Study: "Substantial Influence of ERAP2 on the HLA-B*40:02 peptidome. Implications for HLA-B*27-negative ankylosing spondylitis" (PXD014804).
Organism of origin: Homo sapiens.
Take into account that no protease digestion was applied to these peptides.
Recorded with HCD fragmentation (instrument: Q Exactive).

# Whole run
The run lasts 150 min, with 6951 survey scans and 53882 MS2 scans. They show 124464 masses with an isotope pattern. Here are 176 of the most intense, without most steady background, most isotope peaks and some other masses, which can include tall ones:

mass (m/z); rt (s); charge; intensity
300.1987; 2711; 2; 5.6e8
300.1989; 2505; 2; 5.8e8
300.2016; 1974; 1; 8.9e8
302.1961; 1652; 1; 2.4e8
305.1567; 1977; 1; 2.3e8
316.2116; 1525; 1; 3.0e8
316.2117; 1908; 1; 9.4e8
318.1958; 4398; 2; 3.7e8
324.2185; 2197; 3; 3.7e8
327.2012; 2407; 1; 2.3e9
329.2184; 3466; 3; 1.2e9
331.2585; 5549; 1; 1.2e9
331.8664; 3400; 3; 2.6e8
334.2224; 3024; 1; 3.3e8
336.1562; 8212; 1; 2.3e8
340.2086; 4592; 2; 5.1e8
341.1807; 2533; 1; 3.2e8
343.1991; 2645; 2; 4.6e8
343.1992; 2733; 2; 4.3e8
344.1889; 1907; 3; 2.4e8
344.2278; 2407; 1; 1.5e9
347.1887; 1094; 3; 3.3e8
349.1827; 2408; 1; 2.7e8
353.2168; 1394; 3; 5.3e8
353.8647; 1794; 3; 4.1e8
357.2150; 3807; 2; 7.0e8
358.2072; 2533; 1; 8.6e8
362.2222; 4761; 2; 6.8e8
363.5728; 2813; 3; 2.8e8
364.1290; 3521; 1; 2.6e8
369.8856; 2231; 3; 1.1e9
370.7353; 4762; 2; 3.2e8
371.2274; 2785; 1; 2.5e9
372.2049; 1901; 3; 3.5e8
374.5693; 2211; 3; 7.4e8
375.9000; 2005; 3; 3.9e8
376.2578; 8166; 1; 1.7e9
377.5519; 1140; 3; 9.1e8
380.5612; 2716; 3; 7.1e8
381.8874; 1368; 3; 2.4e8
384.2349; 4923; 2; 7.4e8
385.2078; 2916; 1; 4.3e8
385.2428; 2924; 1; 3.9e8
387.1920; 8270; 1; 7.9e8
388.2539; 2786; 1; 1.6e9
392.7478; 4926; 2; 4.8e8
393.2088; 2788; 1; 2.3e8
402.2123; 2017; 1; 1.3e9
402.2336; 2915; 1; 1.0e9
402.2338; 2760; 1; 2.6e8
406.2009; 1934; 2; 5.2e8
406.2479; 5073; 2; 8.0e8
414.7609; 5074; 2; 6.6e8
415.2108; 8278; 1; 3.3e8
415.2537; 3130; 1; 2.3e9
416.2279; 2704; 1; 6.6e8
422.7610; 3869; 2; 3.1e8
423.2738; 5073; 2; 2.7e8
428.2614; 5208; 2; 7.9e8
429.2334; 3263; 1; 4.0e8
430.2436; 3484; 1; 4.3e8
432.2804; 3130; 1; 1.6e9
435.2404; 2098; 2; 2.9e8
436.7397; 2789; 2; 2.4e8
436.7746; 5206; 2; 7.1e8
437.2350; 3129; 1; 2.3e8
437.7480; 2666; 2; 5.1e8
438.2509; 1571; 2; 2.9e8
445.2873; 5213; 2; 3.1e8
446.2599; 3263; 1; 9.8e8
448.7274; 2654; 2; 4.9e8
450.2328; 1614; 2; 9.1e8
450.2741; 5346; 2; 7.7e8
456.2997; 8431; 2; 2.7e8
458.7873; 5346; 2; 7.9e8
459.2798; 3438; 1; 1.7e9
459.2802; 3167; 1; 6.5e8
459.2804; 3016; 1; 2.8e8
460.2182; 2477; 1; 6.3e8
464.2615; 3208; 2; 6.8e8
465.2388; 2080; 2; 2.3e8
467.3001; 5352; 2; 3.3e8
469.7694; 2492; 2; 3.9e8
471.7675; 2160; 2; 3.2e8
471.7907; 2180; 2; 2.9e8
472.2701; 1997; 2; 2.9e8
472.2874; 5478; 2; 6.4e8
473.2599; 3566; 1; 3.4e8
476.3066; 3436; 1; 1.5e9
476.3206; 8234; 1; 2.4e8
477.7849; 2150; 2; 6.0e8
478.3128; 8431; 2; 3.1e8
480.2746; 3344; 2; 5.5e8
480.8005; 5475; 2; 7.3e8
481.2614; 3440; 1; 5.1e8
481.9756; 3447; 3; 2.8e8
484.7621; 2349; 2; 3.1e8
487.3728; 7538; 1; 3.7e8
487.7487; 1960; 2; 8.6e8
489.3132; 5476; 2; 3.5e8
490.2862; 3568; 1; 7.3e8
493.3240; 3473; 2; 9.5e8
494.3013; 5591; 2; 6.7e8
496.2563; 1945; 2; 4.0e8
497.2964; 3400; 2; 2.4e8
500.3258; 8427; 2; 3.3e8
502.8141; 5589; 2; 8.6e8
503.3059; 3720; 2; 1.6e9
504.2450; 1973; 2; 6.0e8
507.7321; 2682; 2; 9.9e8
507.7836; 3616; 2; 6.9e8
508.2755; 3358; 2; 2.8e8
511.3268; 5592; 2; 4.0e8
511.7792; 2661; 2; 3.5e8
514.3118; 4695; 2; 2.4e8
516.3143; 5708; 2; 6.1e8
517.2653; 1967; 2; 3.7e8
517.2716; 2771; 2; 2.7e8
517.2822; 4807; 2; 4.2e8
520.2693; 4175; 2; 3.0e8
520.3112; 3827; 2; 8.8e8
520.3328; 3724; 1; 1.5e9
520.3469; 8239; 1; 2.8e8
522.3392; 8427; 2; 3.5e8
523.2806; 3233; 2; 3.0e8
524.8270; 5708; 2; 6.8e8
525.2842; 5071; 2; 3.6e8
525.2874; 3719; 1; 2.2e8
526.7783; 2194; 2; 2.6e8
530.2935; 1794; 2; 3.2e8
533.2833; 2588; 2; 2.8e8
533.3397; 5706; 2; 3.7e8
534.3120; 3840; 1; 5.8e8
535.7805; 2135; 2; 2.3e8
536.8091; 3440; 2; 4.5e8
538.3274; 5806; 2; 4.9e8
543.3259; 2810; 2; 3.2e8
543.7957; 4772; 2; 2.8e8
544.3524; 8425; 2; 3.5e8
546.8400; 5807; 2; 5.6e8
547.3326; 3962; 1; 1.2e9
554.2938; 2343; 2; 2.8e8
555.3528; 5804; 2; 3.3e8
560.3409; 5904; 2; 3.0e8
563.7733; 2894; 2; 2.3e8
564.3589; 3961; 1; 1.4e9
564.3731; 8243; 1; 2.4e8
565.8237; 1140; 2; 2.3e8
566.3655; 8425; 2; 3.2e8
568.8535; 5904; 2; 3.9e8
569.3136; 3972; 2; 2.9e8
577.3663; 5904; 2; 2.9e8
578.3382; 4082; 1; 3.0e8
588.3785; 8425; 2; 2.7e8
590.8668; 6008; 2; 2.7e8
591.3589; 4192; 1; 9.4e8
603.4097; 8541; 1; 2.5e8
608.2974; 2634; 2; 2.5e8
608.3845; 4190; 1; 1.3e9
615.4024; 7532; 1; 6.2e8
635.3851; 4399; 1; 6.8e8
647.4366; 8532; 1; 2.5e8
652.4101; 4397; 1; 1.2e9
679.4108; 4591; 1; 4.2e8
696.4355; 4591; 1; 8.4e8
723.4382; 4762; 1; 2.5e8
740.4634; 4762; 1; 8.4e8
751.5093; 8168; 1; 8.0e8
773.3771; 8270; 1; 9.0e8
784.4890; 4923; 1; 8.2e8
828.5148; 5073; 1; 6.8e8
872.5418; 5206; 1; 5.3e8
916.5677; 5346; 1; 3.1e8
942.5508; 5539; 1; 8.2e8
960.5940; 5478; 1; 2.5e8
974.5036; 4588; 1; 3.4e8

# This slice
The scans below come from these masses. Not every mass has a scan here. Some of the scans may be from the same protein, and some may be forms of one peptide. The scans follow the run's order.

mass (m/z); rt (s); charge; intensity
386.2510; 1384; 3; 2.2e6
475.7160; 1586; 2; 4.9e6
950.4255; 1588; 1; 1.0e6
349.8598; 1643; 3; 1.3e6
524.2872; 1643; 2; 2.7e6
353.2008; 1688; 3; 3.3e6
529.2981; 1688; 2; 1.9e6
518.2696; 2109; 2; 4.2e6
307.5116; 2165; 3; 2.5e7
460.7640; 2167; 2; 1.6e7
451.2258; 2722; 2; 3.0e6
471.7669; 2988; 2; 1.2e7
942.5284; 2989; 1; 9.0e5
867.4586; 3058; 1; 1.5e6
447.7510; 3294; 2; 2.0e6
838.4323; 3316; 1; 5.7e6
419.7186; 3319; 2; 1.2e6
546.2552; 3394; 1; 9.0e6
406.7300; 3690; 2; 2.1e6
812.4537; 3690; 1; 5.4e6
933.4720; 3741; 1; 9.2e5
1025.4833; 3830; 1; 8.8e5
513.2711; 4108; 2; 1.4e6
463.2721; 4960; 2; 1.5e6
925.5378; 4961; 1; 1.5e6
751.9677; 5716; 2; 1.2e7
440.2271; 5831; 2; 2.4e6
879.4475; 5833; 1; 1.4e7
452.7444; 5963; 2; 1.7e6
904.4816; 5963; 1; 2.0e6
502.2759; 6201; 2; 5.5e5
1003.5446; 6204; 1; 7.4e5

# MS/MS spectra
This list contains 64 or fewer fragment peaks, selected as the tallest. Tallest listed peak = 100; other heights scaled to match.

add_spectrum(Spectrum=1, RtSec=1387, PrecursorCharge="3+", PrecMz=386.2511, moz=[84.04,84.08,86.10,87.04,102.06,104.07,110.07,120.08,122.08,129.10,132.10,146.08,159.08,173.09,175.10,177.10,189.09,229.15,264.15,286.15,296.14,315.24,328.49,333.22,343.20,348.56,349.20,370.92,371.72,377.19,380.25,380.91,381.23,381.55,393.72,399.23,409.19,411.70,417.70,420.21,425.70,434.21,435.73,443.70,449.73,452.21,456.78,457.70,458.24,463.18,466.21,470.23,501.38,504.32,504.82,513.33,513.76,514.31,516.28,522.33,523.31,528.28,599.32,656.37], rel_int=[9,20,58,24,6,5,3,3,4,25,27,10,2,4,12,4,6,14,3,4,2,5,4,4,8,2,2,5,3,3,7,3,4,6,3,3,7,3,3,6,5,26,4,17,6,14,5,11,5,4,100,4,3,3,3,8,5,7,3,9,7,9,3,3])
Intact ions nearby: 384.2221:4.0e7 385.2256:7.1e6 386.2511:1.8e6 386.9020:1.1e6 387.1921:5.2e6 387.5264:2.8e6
Annotation: y1 132.10, y4 501.38, y5^2 315.24, b2 286.15, b3 399.23, b4 528.28, b5 656.37, b7^2 456.78, b8^2 513.33, b8-18^2 504.32, precursor-18^3 380.25, immonium E-18 84.04, immonium K-17 84.08, immonium L/I 86.10, immonium E 102.06, b8-18^2 M+1 504.82
Assignment: RELEKKKIL
Conf.: 98%
Protein: Endoribonuclease ZC3H12A (ZC3H12A, Q5D1E8)

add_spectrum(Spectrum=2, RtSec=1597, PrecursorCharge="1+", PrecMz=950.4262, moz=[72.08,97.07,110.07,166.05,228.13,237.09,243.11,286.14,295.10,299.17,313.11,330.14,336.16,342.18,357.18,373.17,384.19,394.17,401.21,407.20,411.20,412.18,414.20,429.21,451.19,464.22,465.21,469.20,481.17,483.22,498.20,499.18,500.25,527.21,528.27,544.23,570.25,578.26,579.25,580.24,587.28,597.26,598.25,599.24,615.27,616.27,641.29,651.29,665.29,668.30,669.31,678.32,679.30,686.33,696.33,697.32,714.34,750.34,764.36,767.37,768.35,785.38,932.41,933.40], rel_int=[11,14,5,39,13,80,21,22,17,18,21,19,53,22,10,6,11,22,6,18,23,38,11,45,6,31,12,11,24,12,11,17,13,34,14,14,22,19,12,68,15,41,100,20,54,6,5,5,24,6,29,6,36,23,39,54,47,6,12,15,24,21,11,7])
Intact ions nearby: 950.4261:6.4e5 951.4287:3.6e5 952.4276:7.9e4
Annotation: y1 166.05, y2 237.09, y3 336.16, y4 407.20, y5 464.22, y6 578.26, y7 665.29, y8 764.36, b3 286.14, b4 373.17, b6 544.23, b7 615.27, b8 714.34, b9 785.38, b5-18 469.20, b6-17 527.21, b7-18 597.26, b7-17 598.25, b8-18 696.33, b8-17 697.32, b9-18 767.37, b9-17 768.35, a7 587.28, precursor-18 932.41, precursor-17 933.40, int GAV 228.13, int NGA 243.11, int GAVA 299.17, int SNGA 330.14, int NGAV 342.18, immonium V 72.08
Assignment: GEVSNGAVAM(ox)
Conf.: 99%
Protein: Transformation/transcription domain-associated protein (TRRAP, Q9Y4A5)

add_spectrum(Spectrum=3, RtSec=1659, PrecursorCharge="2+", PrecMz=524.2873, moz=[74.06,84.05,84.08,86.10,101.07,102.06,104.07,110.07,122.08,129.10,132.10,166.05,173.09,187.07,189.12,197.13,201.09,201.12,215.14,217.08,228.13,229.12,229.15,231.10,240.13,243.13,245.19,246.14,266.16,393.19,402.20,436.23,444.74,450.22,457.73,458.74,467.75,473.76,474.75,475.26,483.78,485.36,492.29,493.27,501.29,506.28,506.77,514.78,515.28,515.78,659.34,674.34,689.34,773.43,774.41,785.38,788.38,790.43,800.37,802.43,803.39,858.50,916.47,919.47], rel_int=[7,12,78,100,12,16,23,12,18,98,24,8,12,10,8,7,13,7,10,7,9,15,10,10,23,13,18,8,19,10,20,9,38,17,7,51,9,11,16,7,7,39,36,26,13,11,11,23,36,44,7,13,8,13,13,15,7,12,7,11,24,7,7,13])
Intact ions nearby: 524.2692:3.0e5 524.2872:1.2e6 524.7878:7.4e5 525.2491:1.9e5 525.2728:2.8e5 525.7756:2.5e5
Annotation: y1 132.10, y2 245.19, y7 790.43, y8 919.47, b6 674.34, b7 803.39, b7^2 402.20, b8 916.47, b8^2 458.74, b2-18 240.13, b7-18 785.38, b7-18^2 393.19, b8-17^2 450.22, precursor-18^2 515.28, precursor-17^2 515.78, immonium E-18 84.05, immonium K-17 84.08, immonium L/I 86.10, immonium E 102.06
Assignment: KENSSKEIL
Conf.: 99%
Protein: Kinesin-like protein KIF15 (KIF15, Q9NS87)

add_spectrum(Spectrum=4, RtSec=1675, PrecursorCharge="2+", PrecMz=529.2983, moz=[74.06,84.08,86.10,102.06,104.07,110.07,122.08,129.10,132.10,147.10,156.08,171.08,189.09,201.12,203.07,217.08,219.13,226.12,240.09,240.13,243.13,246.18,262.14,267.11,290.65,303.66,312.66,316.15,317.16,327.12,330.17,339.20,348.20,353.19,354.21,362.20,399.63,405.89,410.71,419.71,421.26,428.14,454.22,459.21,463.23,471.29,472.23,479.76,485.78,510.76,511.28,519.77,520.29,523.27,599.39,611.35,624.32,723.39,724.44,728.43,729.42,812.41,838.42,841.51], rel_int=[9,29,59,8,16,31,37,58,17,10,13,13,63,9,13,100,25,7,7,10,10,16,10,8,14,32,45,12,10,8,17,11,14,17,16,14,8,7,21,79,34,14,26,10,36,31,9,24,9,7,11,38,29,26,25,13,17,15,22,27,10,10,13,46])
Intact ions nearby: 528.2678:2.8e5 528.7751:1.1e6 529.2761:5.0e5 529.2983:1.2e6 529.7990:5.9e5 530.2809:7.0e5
Annotation: y2 246.18, y4 471.29, y5 599.39, y6 728.43, y7 841.51, y7^2 421.26, y8^2 485.78, b2 217.08, b3 330.17, b4 459.21, b7 812.41, a2 189.09, precursor-18^2 520.29, int KPQ 354.21, immonium K-17 84.08, immonium L/I 86.10, immonium E 102.06
Assignment: SELEKPQKV
Conf.: 99%
Protein: Histone-lysine N-methyltransferase 2A (KMT2A, Q03164)

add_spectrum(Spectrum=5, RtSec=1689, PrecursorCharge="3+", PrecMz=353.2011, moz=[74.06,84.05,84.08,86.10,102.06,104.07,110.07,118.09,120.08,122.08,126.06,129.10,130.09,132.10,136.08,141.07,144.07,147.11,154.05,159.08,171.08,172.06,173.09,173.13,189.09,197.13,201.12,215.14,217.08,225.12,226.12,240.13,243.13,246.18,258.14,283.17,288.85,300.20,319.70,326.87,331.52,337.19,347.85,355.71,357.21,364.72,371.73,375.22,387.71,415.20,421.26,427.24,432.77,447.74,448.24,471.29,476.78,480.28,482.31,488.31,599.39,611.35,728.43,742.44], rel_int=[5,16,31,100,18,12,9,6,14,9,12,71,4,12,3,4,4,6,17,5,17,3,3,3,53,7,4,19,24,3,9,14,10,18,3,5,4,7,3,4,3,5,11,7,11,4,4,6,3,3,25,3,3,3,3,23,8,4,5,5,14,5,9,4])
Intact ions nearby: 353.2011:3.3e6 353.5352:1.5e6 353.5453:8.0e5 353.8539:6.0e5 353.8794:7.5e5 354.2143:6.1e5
The same neutral mass as scan 4, in a different charge state and at about the same time. Recurring here: scan 4's b2, y2, y4, y5, y6 and y7^2.
Annotation: y1 118.09, y2 246.18, y4 471.29, y5 599.39, y5^2 300.20, y6 728.43, y6^2 364.72, y7^2 421.26, b2 217.08, y3-17 357.21, y6-18^2 355.71, y8-18^2 476.78, a2 189.09, int EL-28 215.14, int EL-18 225.12, int PQ 226.12, int EK-18 240.13, int EL 243.13, int EK 258.14, immonium E-18 84.05, immonium K-17 84.08, immonium L/I 86.10, immonium E 102.06
Assignment: SELEKPQKV
Conf.: 99%
Protein: Histone-lysine N-methyltransferase 2A (KMT2A, Q03164)

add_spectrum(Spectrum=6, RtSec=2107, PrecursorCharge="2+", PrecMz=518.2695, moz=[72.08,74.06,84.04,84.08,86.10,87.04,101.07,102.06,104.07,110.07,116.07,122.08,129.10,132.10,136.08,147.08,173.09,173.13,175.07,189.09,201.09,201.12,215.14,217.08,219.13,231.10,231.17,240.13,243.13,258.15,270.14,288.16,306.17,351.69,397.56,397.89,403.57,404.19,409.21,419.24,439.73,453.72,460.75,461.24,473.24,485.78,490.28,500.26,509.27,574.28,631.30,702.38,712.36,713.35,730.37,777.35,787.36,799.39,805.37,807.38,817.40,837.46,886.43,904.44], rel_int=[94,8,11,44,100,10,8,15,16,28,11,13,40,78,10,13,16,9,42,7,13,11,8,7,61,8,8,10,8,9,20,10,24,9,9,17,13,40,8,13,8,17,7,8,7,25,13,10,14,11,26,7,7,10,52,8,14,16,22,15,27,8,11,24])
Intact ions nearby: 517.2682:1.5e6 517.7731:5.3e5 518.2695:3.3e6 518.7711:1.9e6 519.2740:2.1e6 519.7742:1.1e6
Annotation: y1 132.10, y2 219.13, y3 306.17, b2 258.15, b5 574.28, b6 631.30, b7 730.37, b8 817.40, b8^2 409.21, b9 904.44, y2-18 201.12, y3-18 288.16, b2-18 240.13, b7-18 712.36, b7-17 713.35, b8-18 799.39, b9-18 886.43, a7 702.38, int SS-28 147.08, int SS 175.07, int ST 189.09, int ES 217.08, immonium V 72.08, immonium T 74.06, immonium E-18 84.04, immonium K-17 84.08, immonium L/I 86.10, immonium Q 101.07, immonium E 102.06
Assignment: KESTQGVSSL
Conf.: 99%
Protein: Sorting nexin-29 (SNX29, Q8TEQ0)

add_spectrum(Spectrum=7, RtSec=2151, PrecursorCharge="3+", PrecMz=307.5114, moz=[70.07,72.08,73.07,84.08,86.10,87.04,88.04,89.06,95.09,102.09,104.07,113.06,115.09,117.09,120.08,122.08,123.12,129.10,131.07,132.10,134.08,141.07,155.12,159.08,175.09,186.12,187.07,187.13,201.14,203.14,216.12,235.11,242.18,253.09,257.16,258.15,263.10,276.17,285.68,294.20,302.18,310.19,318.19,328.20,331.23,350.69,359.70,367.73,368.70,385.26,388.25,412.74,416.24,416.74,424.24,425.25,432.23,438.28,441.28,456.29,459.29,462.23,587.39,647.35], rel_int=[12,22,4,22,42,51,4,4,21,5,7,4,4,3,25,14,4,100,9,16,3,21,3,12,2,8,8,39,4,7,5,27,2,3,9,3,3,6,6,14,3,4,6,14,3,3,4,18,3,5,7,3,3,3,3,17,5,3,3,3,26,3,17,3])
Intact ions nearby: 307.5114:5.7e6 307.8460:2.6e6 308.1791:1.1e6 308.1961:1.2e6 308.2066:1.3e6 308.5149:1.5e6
Annotation: y1 132.10, y2 203.14, y3 331.23, y4 388.25, y5 459.29, y6 587.39, y6^2 294.20, y7^2 367.73, y8^2 425.25, b2 187.07, b4 462.23, b7^2 359.70, y6-17^2 285.68, y8-18^2 416.24, b7-18^2 350.69, a2 159.08, int KAG 257.16, int AGKA 328.20, int KAGK 385.26, immonium K-17 84.08, immonium L/I 86.10, immonium D 88.04, immonium F 120.08
Assignment: ADFKAGKAL
Conf.: 99%
Protein: Zinc finger CCCH domain-containing protein 15 (ZC3H15, Q8WU90)

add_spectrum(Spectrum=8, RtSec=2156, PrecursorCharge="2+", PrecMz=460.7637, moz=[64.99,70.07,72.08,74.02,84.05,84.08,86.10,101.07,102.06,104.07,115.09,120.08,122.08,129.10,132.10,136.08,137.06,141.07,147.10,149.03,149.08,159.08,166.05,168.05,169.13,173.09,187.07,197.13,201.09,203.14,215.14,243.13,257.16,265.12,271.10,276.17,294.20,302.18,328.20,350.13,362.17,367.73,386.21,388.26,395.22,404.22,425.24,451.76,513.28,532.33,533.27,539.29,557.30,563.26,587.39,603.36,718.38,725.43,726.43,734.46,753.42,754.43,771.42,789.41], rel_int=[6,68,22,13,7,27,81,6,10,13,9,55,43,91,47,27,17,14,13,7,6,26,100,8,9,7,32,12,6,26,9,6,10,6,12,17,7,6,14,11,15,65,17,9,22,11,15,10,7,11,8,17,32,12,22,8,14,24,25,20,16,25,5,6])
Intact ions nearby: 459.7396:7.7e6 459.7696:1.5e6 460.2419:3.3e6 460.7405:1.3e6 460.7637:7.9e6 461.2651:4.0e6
The same neutral mass as scan 7, in a different charge state and at about the same time. Shared peaks include scan 7's b2, y1, y2, y4, y6, y6^2, y7^2 and y8^2.
Annotation: y1 132.10, y2 203.14, y4 388.26, y6 587.39, y6^2 294.20, y7 734.46, y7^2 367.73, y8^2 425.24, b2 187.07, b5 533.27, b7 718.38, b8^2 395.22, b8-18 771.42, b8-18^2 386.21, a2 159.08, precursor-18^2 451.76, int KAG 257.16, int AGKA 328.20, immonium K-17 84.08, immonium L/I 86.10, immonium F 120.08
Assignment: ADFKAGKAL
Conf.: 99%
Protein: Zinc finger CCCH domain-containing protein 15 (ZC3H15, Q8WU90)

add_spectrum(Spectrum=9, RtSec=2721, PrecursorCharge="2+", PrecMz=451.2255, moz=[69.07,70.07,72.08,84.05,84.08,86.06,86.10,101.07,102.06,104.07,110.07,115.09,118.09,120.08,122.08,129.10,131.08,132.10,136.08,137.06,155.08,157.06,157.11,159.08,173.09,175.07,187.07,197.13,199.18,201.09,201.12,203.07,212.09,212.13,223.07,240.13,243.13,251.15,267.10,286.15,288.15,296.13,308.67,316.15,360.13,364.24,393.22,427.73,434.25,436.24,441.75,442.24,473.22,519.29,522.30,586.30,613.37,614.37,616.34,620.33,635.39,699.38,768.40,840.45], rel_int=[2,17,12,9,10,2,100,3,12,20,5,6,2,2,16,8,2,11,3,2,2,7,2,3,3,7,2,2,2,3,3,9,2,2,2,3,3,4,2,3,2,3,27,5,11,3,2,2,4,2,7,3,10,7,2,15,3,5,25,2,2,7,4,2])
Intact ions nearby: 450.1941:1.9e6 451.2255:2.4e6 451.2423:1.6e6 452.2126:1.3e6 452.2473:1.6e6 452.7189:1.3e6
Annotation: y2 223.07, y3 360.13, y4 473.22, y5 586.30, y6 699.38, b2 203.07, b3 316.15, y1-64 102.06, y2-64 159.08, y3-64 296.13, y5-64 522.30, y6-64 635.39, a2 175.07, a3 288.15, int LIH 364.24, immonium L/I 86.10, immonium H 110.07
Assignment: SDILIHGM(ox)
Conf.: 99%
Protein: DIS3-like exonuclease 1 (DIS3L, Q8TF46)

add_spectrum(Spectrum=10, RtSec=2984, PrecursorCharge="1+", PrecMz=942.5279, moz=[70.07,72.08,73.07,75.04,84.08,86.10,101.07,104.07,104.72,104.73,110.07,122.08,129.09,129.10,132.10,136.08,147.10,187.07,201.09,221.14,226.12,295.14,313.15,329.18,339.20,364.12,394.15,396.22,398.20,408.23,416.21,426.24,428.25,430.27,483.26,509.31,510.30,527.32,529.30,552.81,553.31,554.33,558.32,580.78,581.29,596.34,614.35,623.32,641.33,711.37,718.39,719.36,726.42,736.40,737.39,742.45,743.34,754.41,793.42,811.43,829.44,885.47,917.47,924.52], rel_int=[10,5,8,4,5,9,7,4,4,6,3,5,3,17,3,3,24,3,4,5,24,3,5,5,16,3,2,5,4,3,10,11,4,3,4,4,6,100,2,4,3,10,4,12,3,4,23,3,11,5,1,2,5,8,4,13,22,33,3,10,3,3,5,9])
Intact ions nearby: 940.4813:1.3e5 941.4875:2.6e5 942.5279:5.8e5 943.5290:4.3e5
Annotation: y1 132.10, y4 430.27, y5 527.32, y6 614.35, y7 742.45, b2 201.09, b3 329.18, b4 416.21, b6 641.33, b7 754.41, b8 811.43, y5-17 510.30, y6-18 596.34, b6-18 623.32, b7-18 736.40, b7-17 737.39, b8-18 793.42, a7 726.42, precursor-18 924.52, int PQ 226.12, int SPQ-18 295.14, int SPQ 313.15, int PQL 339.20, int PQLG 396.22, int SPQL 426.24, immonium P 70.07, immonium K-17 84.08, immonium L/I 86.10, immonium Q 101.07
Assignment: AEKSPQLGL
Conf.: 99%
Protein: WD repeat-containing protein WRAP73 (WRAP73, Q9P2S5)

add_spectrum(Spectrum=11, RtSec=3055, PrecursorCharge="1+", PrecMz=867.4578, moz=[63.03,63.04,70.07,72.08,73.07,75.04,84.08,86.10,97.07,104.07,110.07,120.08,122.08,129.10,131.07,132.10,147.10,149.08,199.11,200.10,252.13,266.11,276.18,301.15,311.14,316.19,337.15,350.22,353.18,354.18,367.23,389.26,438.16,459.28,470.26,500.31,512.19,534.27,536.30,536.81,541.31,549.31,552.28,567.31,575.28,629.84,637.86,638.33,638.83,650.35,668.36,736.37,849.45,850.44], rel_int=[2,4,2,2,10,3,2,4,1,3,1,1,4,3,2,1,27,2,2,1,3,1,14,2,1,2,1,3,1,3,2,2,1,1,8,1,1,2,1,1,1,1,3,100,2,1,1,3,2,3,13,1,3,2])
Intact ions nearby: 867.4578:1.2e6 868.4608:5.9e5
Annotation: y1 132.10, y3 316.19, y5 470.26, y6 567.31, y7 668.36, b2 200.10, b3 301.15, b6 552.28, b8 736.37, y6-18 549.31, y7-18 650.35, b6-18 534.27, precursor-18 849.45, int TP 199.11, int PPG 252.13, int TPPG 353.18, immonium P 70.07, immonium L/I 86.10
Assignment: AQTPPGPSL
Conf.: 99%
Protein: Serine/arginine repetitive matrix protein 2 (SRRM2, Q9UQ35)

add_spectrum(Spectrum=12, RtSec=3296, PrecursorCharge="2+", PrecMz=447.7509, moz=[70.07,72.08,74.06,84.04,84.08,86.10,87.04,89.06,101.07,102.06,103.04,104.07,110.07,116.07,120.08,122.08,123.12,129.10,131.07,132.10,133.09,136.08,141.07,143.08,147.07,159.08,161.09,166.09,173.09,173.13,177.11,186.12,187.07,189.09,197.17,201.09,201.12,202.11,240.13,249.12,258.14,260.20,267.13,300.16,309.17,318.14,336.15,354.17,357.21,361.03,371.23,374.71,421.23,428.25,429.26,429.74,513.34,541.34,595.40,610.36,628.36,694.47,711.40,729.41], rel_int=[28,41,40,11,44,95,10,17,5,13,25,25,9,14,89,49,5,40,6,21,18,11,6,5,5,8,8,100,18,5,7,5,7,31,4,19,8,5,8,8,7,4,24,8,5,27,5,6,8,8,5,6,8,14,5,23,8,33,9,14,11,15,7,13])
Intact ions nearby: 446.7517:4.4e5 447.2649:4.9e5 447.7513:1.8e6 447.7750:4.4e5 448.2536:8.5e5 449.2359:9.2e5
Annotation: y1 166.09, y2 267.13, y3 354.17, b2 258.14, b3 357.21, b4 428.25, b5 541.34, b6 628.36, b7 729.41, y2-18 249.12, y3-18 336.15, b2-18 240.13, b6-18 610.36, b7-18 711.40, a5 513.34, int ST-28 161.09, int IS-28 173.13, int ST 189.09, int IS 201.12, int EVA 300.16, int VAIS 371.23, immonium V 72.08, immonium T 74.06, immonium E-18 84.04, immonium K-17 84.08, immonium L/I 86.10, immonium E 102.06, immonium F 120.08
Assignment: KEVAISTF
Conf.: 99%
Protein: BRCA1-A complex subunit RAP80 (UIMC1, Q96RL1)

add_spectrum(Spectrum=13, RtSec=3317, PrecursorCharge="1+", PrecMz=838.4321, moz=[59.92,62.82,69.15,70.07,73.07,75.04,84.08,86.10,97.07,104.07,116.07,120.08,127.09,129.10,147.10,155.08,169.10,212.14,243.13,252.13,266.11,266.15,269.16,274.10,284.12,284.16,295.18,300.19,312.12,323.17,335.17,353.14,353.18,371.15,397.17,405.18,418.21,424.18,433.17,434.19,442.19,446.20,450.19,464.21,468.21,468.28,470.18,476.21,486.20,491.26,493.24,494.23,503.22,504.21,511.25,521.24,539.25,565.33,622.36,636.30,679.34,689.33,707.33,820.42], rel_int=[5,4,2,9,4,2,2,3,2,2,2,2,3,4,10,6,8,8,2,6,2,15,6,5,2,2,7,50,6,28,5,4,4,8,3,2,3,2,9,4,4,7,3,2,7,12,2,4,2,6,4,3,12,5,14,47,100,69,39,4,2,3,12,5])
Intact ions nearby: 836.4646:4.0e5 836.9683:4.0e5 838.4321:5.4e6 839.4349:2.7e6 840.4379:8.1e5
Annotation: y3 300.19, y5 468.28, y6 565.33, y7 622.36, b3 274.10, b4 371.15, b5 468.21, b6 539.25, b7 636.30, b8 707.33, b4-18 353.14, b5-18 450.19, b6-18 521.24, b8-18 689.33, a6 511.25, a8 679.34, precursor-18 820.42, int GP-28 127.09, int GP 155.08, int PA 169.10, int GPP 252.13, int EGP-18 266.11, int PPA 266.15, int EGP 284.12, int GPPA 323.17, immonium P 70.07, immonium L/I 86.10
Assignment: SEGPPAPAL
Conf.: 99%
Protein: Unconventional myosin-IXb (MYO9B, Q13459)

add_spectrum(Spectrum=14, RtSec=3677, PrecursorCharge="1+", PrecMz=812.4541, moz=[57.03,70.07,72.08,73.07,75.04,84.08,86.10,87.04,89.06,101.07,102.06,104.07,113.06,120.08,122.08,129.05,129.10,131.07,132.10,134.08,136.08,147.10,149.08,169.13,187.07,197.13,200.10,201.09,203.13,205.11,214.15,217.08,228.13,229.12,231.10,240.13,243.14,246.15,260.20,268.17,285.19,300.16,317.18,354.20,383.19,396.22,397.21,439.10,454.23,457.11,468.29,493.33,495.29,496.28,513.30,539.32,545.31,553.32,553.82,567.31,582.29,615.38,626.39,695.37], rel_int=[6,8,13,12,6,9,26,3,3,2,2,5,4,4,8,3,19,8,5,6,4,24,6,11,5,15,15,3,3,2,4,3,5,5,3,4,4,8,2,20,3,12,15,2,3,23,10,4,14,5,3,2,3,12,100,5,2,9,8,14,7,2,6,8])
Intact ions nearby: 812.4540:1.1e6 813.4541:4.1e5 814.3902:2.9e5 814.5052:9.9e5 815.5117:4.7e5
Annotation: y2 246.15, y3 317.18, y5 513.30, y6 626.39, b2 187.07, b3 300.16, b4 397.21, b5 496.28, b6 567.31, b7 695.37, y2-18 228.13, a6 539.32, int PV-28 169.13, int PV 197.13, int AQ 200.10, int EI 243.14, int PVA 268.17, int PVAQ 396.22, immonium P 70.07, immonium V 72.08, immonium L/I 86.10, immonium Q 101.07, immonium E 102.06
Assignment: GEIPVAQV
Conf.: 99%
Protein: Diacylglycerol kinase epsilon (DGKE, P52429)

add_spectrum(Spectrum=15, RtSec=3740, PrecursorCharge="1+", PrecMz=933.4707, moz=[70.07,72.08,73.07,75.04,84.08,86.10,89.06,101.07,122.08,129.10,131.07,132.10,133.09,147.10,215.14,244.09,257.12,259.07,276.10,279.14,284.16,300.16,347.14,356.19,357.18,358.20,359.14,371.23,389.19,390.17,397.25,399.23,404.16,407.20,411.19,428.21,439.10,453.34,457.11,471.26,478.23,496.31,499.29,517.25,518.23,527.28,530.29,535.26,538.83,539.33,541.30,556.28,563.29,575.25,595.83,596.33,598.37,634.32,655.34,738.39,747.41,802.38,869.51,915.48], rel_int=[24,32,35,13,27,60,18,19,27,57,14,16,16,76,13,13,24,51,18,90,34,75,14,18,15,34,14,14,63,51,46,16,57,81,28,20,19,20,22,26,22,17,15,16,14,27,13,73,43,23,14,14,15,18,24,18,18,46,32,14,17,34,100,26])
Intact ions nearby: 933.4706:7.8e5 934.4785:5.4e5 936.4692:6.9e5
Annotation: y1 132.10, y2 279.14, y3 407.20, y4 478.23, y5 535.26, y6 634.32, y7 747.41, b3 300.16, b4 399.23, b6 527.28, b7 655.34, b8 802.38, y2-64 215.14, y3-18 389.19, y5-64 471.26, a4 371.23, a6 499.29, int GAQ 257.12, int AQM(ox) 347.14, int VGAQ 356.19, int GAQM(ox) 404.16, immonium V 72.08, immonium L/I 86.10, immonium Q 101.07
Assignment: GELVGAQM(ox)L
Conf.: 99%
Protein: Protein ARMCX6 (ARMCX6, Q7L4S7)

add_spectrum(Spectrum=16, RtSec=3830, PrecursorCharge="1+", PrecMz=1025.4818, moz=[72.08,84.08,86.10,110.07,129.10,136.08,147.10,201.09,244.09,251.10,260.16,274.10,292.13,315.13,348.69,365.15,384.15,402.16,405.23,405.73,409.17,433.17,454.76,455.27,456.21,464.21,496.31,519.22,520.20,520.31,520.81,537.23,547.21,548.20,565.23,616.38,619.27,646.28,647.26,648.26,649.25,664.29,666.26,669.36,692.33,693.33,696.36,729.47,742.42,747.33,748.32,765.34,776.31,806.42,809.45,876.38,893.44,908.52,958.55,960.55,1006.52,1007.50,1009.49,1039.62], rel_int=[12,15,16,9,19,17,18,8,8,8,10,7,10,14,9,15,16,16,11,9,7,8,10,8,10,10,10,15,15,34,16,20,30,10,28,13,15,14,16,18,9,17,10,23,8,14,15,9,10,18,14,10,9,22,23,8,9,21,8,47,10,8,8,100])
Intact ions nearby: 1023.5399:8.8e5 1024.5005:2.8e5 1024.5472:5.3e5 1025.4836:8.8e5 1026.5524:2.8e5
Annotation: b2 201.09, b3 315.13, b4 402.16, b5 565.23, b6 664.29, b4-18 384.15, b5-18 547.21, b5-17 548.20, b6-18 646.28, b6-17 647.26, b7-17 776.31, b8-18 876.38, a5 537.23, int NSY 365.15, int NSYV 464.21, immonium V 72.08, immonium L/I 86.10, immonium Y 136.08
Assignment: AENSYVETL
Conf.: 98%
Protein: U3 small nucleolar RNA-interacting protein 2 (RRP9, O43818)

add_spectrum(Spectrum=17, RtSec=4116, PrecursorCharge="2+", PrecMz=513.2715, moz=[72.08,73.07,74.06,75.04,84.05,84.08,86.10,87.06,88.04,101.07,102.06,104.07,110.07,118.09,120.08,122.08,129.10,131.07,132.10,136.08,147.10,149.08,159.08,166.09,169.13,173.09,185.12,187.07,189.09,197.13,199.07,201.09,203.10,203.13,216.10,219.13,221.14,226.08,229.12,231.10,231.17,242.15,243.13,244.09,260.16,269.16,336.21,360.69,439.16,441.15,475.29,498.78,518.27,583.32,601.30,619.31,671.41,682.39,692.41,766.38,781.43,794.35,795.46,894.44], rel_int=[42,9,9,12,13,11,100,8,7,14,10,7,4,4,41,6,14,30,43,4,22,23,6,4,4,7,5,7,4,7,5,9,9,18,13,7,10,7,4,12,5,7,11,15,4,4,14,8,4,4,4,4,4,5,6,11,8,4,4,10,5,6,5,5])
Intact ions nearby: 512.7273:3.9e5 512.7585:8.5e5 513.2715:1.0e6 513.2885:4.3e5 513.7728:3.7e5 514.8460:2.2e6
Annotation: y1 132.10, y2 260.16, b4 518.27, b5 619.31, b6 766.38, b7 894.44, y2-18 242.15, y2-17 243.13, b5-18 601.30, immonium T 74.06, immonium E-18 84.05, immonium K-17 84.08, immonium L/I 86.10, immonium Q 101.07, immonium E 102.06, immonium F 120.08
Assignment: KEIM(ox)TFQL
Conf.: 99%
Protein: Proline-rich nuclear receptor coactivator 2 (PNRC2, Q9NPJ4)

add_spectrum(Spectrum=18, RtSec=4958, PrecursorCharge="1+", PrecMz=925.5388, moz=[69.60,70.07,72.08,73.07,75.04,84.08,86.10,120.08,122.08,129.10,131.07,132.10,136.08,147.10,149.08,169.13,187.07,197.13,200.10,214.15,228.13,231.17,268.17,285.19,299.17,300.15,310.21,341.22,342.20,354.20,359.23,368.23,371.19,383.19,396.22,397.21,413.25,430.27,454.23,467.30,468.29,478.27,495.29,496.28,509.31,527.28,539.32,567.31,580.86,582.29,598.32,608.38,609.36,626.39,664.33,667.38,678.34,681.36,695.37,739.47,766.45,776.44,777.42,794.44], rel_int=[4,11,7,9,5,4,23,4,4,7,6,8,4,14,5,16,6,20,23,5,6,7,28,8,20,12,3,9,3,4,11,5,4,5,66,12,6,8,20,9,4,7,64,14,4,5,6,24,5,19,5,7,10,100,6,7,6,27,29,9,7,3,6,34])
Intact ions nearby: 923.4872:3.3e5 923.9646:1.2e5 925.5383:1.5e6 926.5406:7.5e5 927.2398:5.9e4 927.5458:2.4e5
Against scan 14, the neutral mass is about 113.08 Da heavier. Shared peaks include that scan's b2, b3, b4, b6 and b7. Moved by the same mass: scan 14's y2 to 359.23 (y3 here), y3 to 430.27 (y4 here), y5 to 626.39 (y6 here), y6 to 739.47 (y7 here).
Annotation: y1 132.10, y2 231.17, y3 359.23, y4 430.27, y6 626.39, y7 739.47, b2 187.07, b3 300.15, b4 397.21, b6 567.31, b7 695.37, b8 794.44, y3-18 341.22, y6-17 609.36, b5-18 478.27, b7-17 678.34, b8-18 776.44, b8-17 777.42, a6 539.32, a7 667.38, a8 766.45, int PV-28 169.13, int PV 197.13, int AQ 200.10, int QV 228.13, int PVA 268.17, int VAQ 299.17, int IPV 310.21, int PVAQ 396.22, int PVAQV 495.29, immonium P 70.07, immonium V 72.08, immonium L/I 86.10
Assignment: GEIPVAQVL
Conf.: 99%
Protein: Diacylglycerol kinase epsilon (DGKE, P52429)

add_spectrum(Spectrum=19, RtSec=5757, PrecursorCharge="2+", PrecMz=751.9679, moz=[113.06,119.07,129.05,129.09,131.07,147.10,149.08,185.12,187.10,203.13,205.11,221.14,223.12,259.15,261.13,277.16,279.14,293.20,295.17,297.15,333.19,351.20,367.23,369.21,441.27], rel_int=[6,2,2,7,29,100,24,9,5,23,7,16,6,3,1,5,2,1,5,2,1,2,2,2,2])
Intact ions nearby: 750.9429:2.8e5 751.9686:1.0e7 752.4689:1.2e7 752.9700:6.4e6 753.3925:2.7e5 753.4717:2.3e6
Annotation: no ion series assigned
Assignment: no reliable match

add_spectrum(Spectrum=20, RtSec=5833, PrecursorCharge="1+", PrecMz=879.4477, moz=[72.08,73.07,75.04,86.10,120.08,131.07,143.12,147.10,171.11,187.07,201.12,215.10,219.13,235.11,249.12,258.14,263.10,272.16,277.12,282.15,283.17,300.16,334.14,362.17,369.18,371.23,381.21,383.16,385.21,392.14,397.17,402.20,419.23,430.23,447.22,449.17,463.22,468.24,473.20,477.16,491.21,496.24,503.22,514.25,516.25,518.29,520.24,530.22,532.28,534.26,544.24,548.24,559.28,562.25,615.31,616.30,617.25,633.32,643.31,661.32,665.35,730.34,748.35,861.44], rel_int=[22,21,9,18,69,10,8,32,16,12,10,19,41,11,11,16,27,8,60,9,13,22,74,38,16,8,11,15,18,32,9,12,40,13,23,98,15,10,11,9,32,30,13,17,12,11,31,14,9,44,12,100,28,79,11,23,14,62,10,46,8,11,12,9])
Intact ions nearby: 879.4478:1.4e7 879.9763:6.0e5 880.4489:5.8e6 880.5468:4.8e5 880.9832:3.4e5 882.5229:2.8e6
Annotation: y2 219.13, y5 518.29, y6 665.35, b2 215.10, b3 362.17, b4 491.21, b5 548.24, b6 661.32, b7 748.35, y2-18 201.12, y4-18 371.23, b4-18 473.20, b5-18 530.22, b6-18 643.31, b7-18 730.34, a4 463.22, a5 520.24, a6 633.32, precursor-18 861.44, int GIS 258.14, int EGI-18 282.15, int EGI 300.16, int FEG 334.14, int DFE 392.14, int FEGI 447.22, int DFEG 449.17, immonium V 72.08, immonium L/I 86.10, immonium F 120.08
Assignment: VDFEGISL
Conf.: 99%
Protein: Histone-lysine N-methyltransferase 2A (KMT2A, Q03164)

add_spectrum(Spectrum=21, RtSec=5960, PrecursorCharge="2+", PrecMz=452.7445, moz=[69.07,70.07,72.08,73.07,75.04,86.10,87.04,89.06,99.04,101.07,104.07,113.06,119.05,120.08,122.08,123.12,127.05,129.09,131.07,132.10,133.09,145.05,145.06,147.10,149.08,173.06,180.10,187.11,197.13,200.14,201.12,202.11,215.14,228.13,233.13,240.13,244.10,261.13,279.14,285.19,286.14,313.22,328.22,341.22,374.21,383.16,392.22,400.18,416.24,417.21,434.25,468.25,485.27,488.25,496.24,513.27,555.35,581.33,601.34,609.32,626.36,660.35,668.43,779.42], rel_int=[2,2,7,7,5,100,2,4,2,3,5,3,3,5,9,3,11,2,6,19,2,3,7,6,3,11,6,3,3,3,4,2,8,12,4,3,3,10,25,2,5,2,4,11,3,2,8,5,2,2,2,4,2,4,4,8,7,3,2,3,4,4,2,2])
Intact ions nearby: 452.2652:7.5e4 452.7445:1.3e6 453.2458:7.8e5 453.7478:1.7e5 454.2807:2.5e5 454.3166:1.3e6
Annotation: y1 132.10, y2 279.14, y3 392.22, b2 173.06, b3 286.14, b4 400.18, b5 513.27, b6 626.36, y2-64 215.14, y2-18 261.13, y3-64 328.22, y3-18 374.21, y5-64 555.35, y6-64 668.43, b4-17 383.16, b5-17 496.24, b6-17 609.32, a2 145.06, a5 485.27, int IN-28 200.14, int IN 228.13, int INL 341.22, int NLLM(ox) 488.25, immonium L/I 86.10
Assignment: GDINLLM(ox)L
Conf.: 99%
Protein: DNA replication licensing factor MCM5 (MCM5, P33992)

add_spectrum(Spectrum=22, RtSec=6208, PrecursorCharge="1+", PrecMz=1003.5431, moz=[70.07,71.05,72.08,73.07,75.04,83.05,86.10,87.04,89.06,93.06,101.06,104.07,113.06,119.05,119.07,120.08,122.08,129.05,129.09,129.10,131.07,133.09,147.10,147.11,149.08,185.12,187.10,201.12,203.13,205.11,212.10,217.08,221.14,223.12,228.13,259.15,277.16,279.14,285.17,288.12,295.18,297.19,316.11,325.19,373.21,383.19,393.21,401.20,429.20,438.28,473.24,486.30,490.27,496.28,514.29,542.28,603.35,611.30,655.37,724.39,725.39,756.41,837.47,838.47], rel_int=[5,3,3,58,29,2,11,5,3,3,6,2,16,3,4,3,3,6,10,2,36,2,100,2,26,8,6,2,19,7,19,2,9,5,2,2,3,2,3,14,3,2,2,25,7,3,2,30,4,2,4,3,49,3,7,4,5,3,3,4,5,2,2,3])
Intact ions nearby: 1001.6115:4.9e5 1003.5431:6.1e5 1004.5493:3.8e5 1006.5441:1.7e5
Annotation: y3 393.21, y4 490.27, y5 603.35, b2 217.08, b3 288.12, b4 401.20, b5 514.29, b7 725.39, b8 838.47, y4-17 473.24, b4-18 383.19, b5-18 496.28, a4 373.21, a5 486.30, int IPN 325.19, immonium P 70.07, immonium L/I 86.10, immonium F 120.08
Assignment: SEAIIPNIF
Conf.: 99%
Protein: Huntingtin (HTT, P42858)

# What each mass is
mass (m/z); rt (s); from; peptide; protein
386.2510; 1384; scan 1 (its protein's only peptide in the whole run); RELEKKKIL; ZC3H12A (rests on one peptide)
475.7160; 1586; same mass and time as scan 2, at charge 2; GEVSNGAVAM(ox); TRRAP
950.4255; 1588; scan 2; GEVSNGAVAM(ox); TRRAP
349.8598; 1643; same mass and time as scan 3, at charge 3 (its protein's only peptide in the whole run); KENSSKEIL; KIF15 (rests on one peptide)
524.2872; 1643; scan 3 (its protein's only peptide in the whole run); KENSSKEIL; KIF15 (rests on one peptide)
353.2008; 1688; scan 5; SELEKPQKV; KMT2A
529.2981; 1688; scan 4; SELEKPQKV; KMT2A
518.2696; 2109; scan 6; KESTQGVSSL; SNX29
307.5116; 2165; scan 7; ADFKAGKAL; ZC3H15
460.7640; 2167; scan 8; ADFKAGKAL; ZC3H15
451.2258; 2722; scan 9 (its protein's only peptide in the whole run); SDILIHGM(ox); DIS3L (rests on one peptide)
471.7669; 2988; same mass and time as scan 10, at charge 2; AEKSPQLGL; WRAP73
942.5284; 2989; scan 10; AEKSPQLGL; WRAP73
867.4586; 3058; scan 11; AQTPPGPSL; SRRM2
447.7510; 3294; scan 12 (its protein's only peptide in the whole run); KEVAISTF; UIMC1 (rests on one peptide)
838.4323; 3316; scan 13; SEGPPAPAL; MYO9B
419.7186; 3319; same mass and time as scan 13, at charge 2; SEGPPAPAL; MYO9B
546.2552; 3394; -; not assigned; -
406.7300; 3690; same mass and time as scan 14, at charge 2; GEIPVAQV; DGKE
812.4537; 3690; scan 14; GEIPVAQV; DGKE
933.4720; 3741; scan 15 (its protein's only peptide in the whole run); GELVGAQM(ox)L; ARMCX6 (rests on one peptide)
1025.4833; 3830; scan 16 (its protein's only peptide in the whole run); AENSYVETL; RRP9 (rests on one peptide)
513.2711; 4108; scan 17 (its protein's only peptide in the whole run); KEIM(ox)TFQL; PNRC2 (rests on one peptide)
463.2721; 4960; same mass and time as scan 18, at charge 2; GEIPVAQVL; DGKE
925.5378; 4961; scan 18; GEIPVAQVL; DGKE
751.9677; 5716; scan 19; not assigned; -
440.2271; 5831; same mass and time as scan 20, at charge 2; VDFEGISL; KMT2A
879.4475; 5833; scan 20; VDFEGISL; KMT2A
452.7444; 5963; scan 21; GDINLLM(ox)L; MCM5
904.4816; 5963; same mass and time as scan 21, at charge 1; GDINLLM(ox)L; MCM5
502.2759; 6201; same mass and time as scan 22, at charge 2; SEAIIPNIF; HTT
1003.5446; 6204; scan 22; SEAIIPNIF; HTT

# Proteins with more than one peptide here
- Scans 4, 5 and 20: 2 peptides of Histone-lysine N-methyltransferase 2A (KMT2A, Q03164). These scans cover residues 322-330 and 1999-2006 of its 3969 residues.
- Scans 14 and 18: 2 peptides of Diacylglycerol kinase epsilon (DGKE, P52429). These scans cover residues 328-336 of its 567 residues.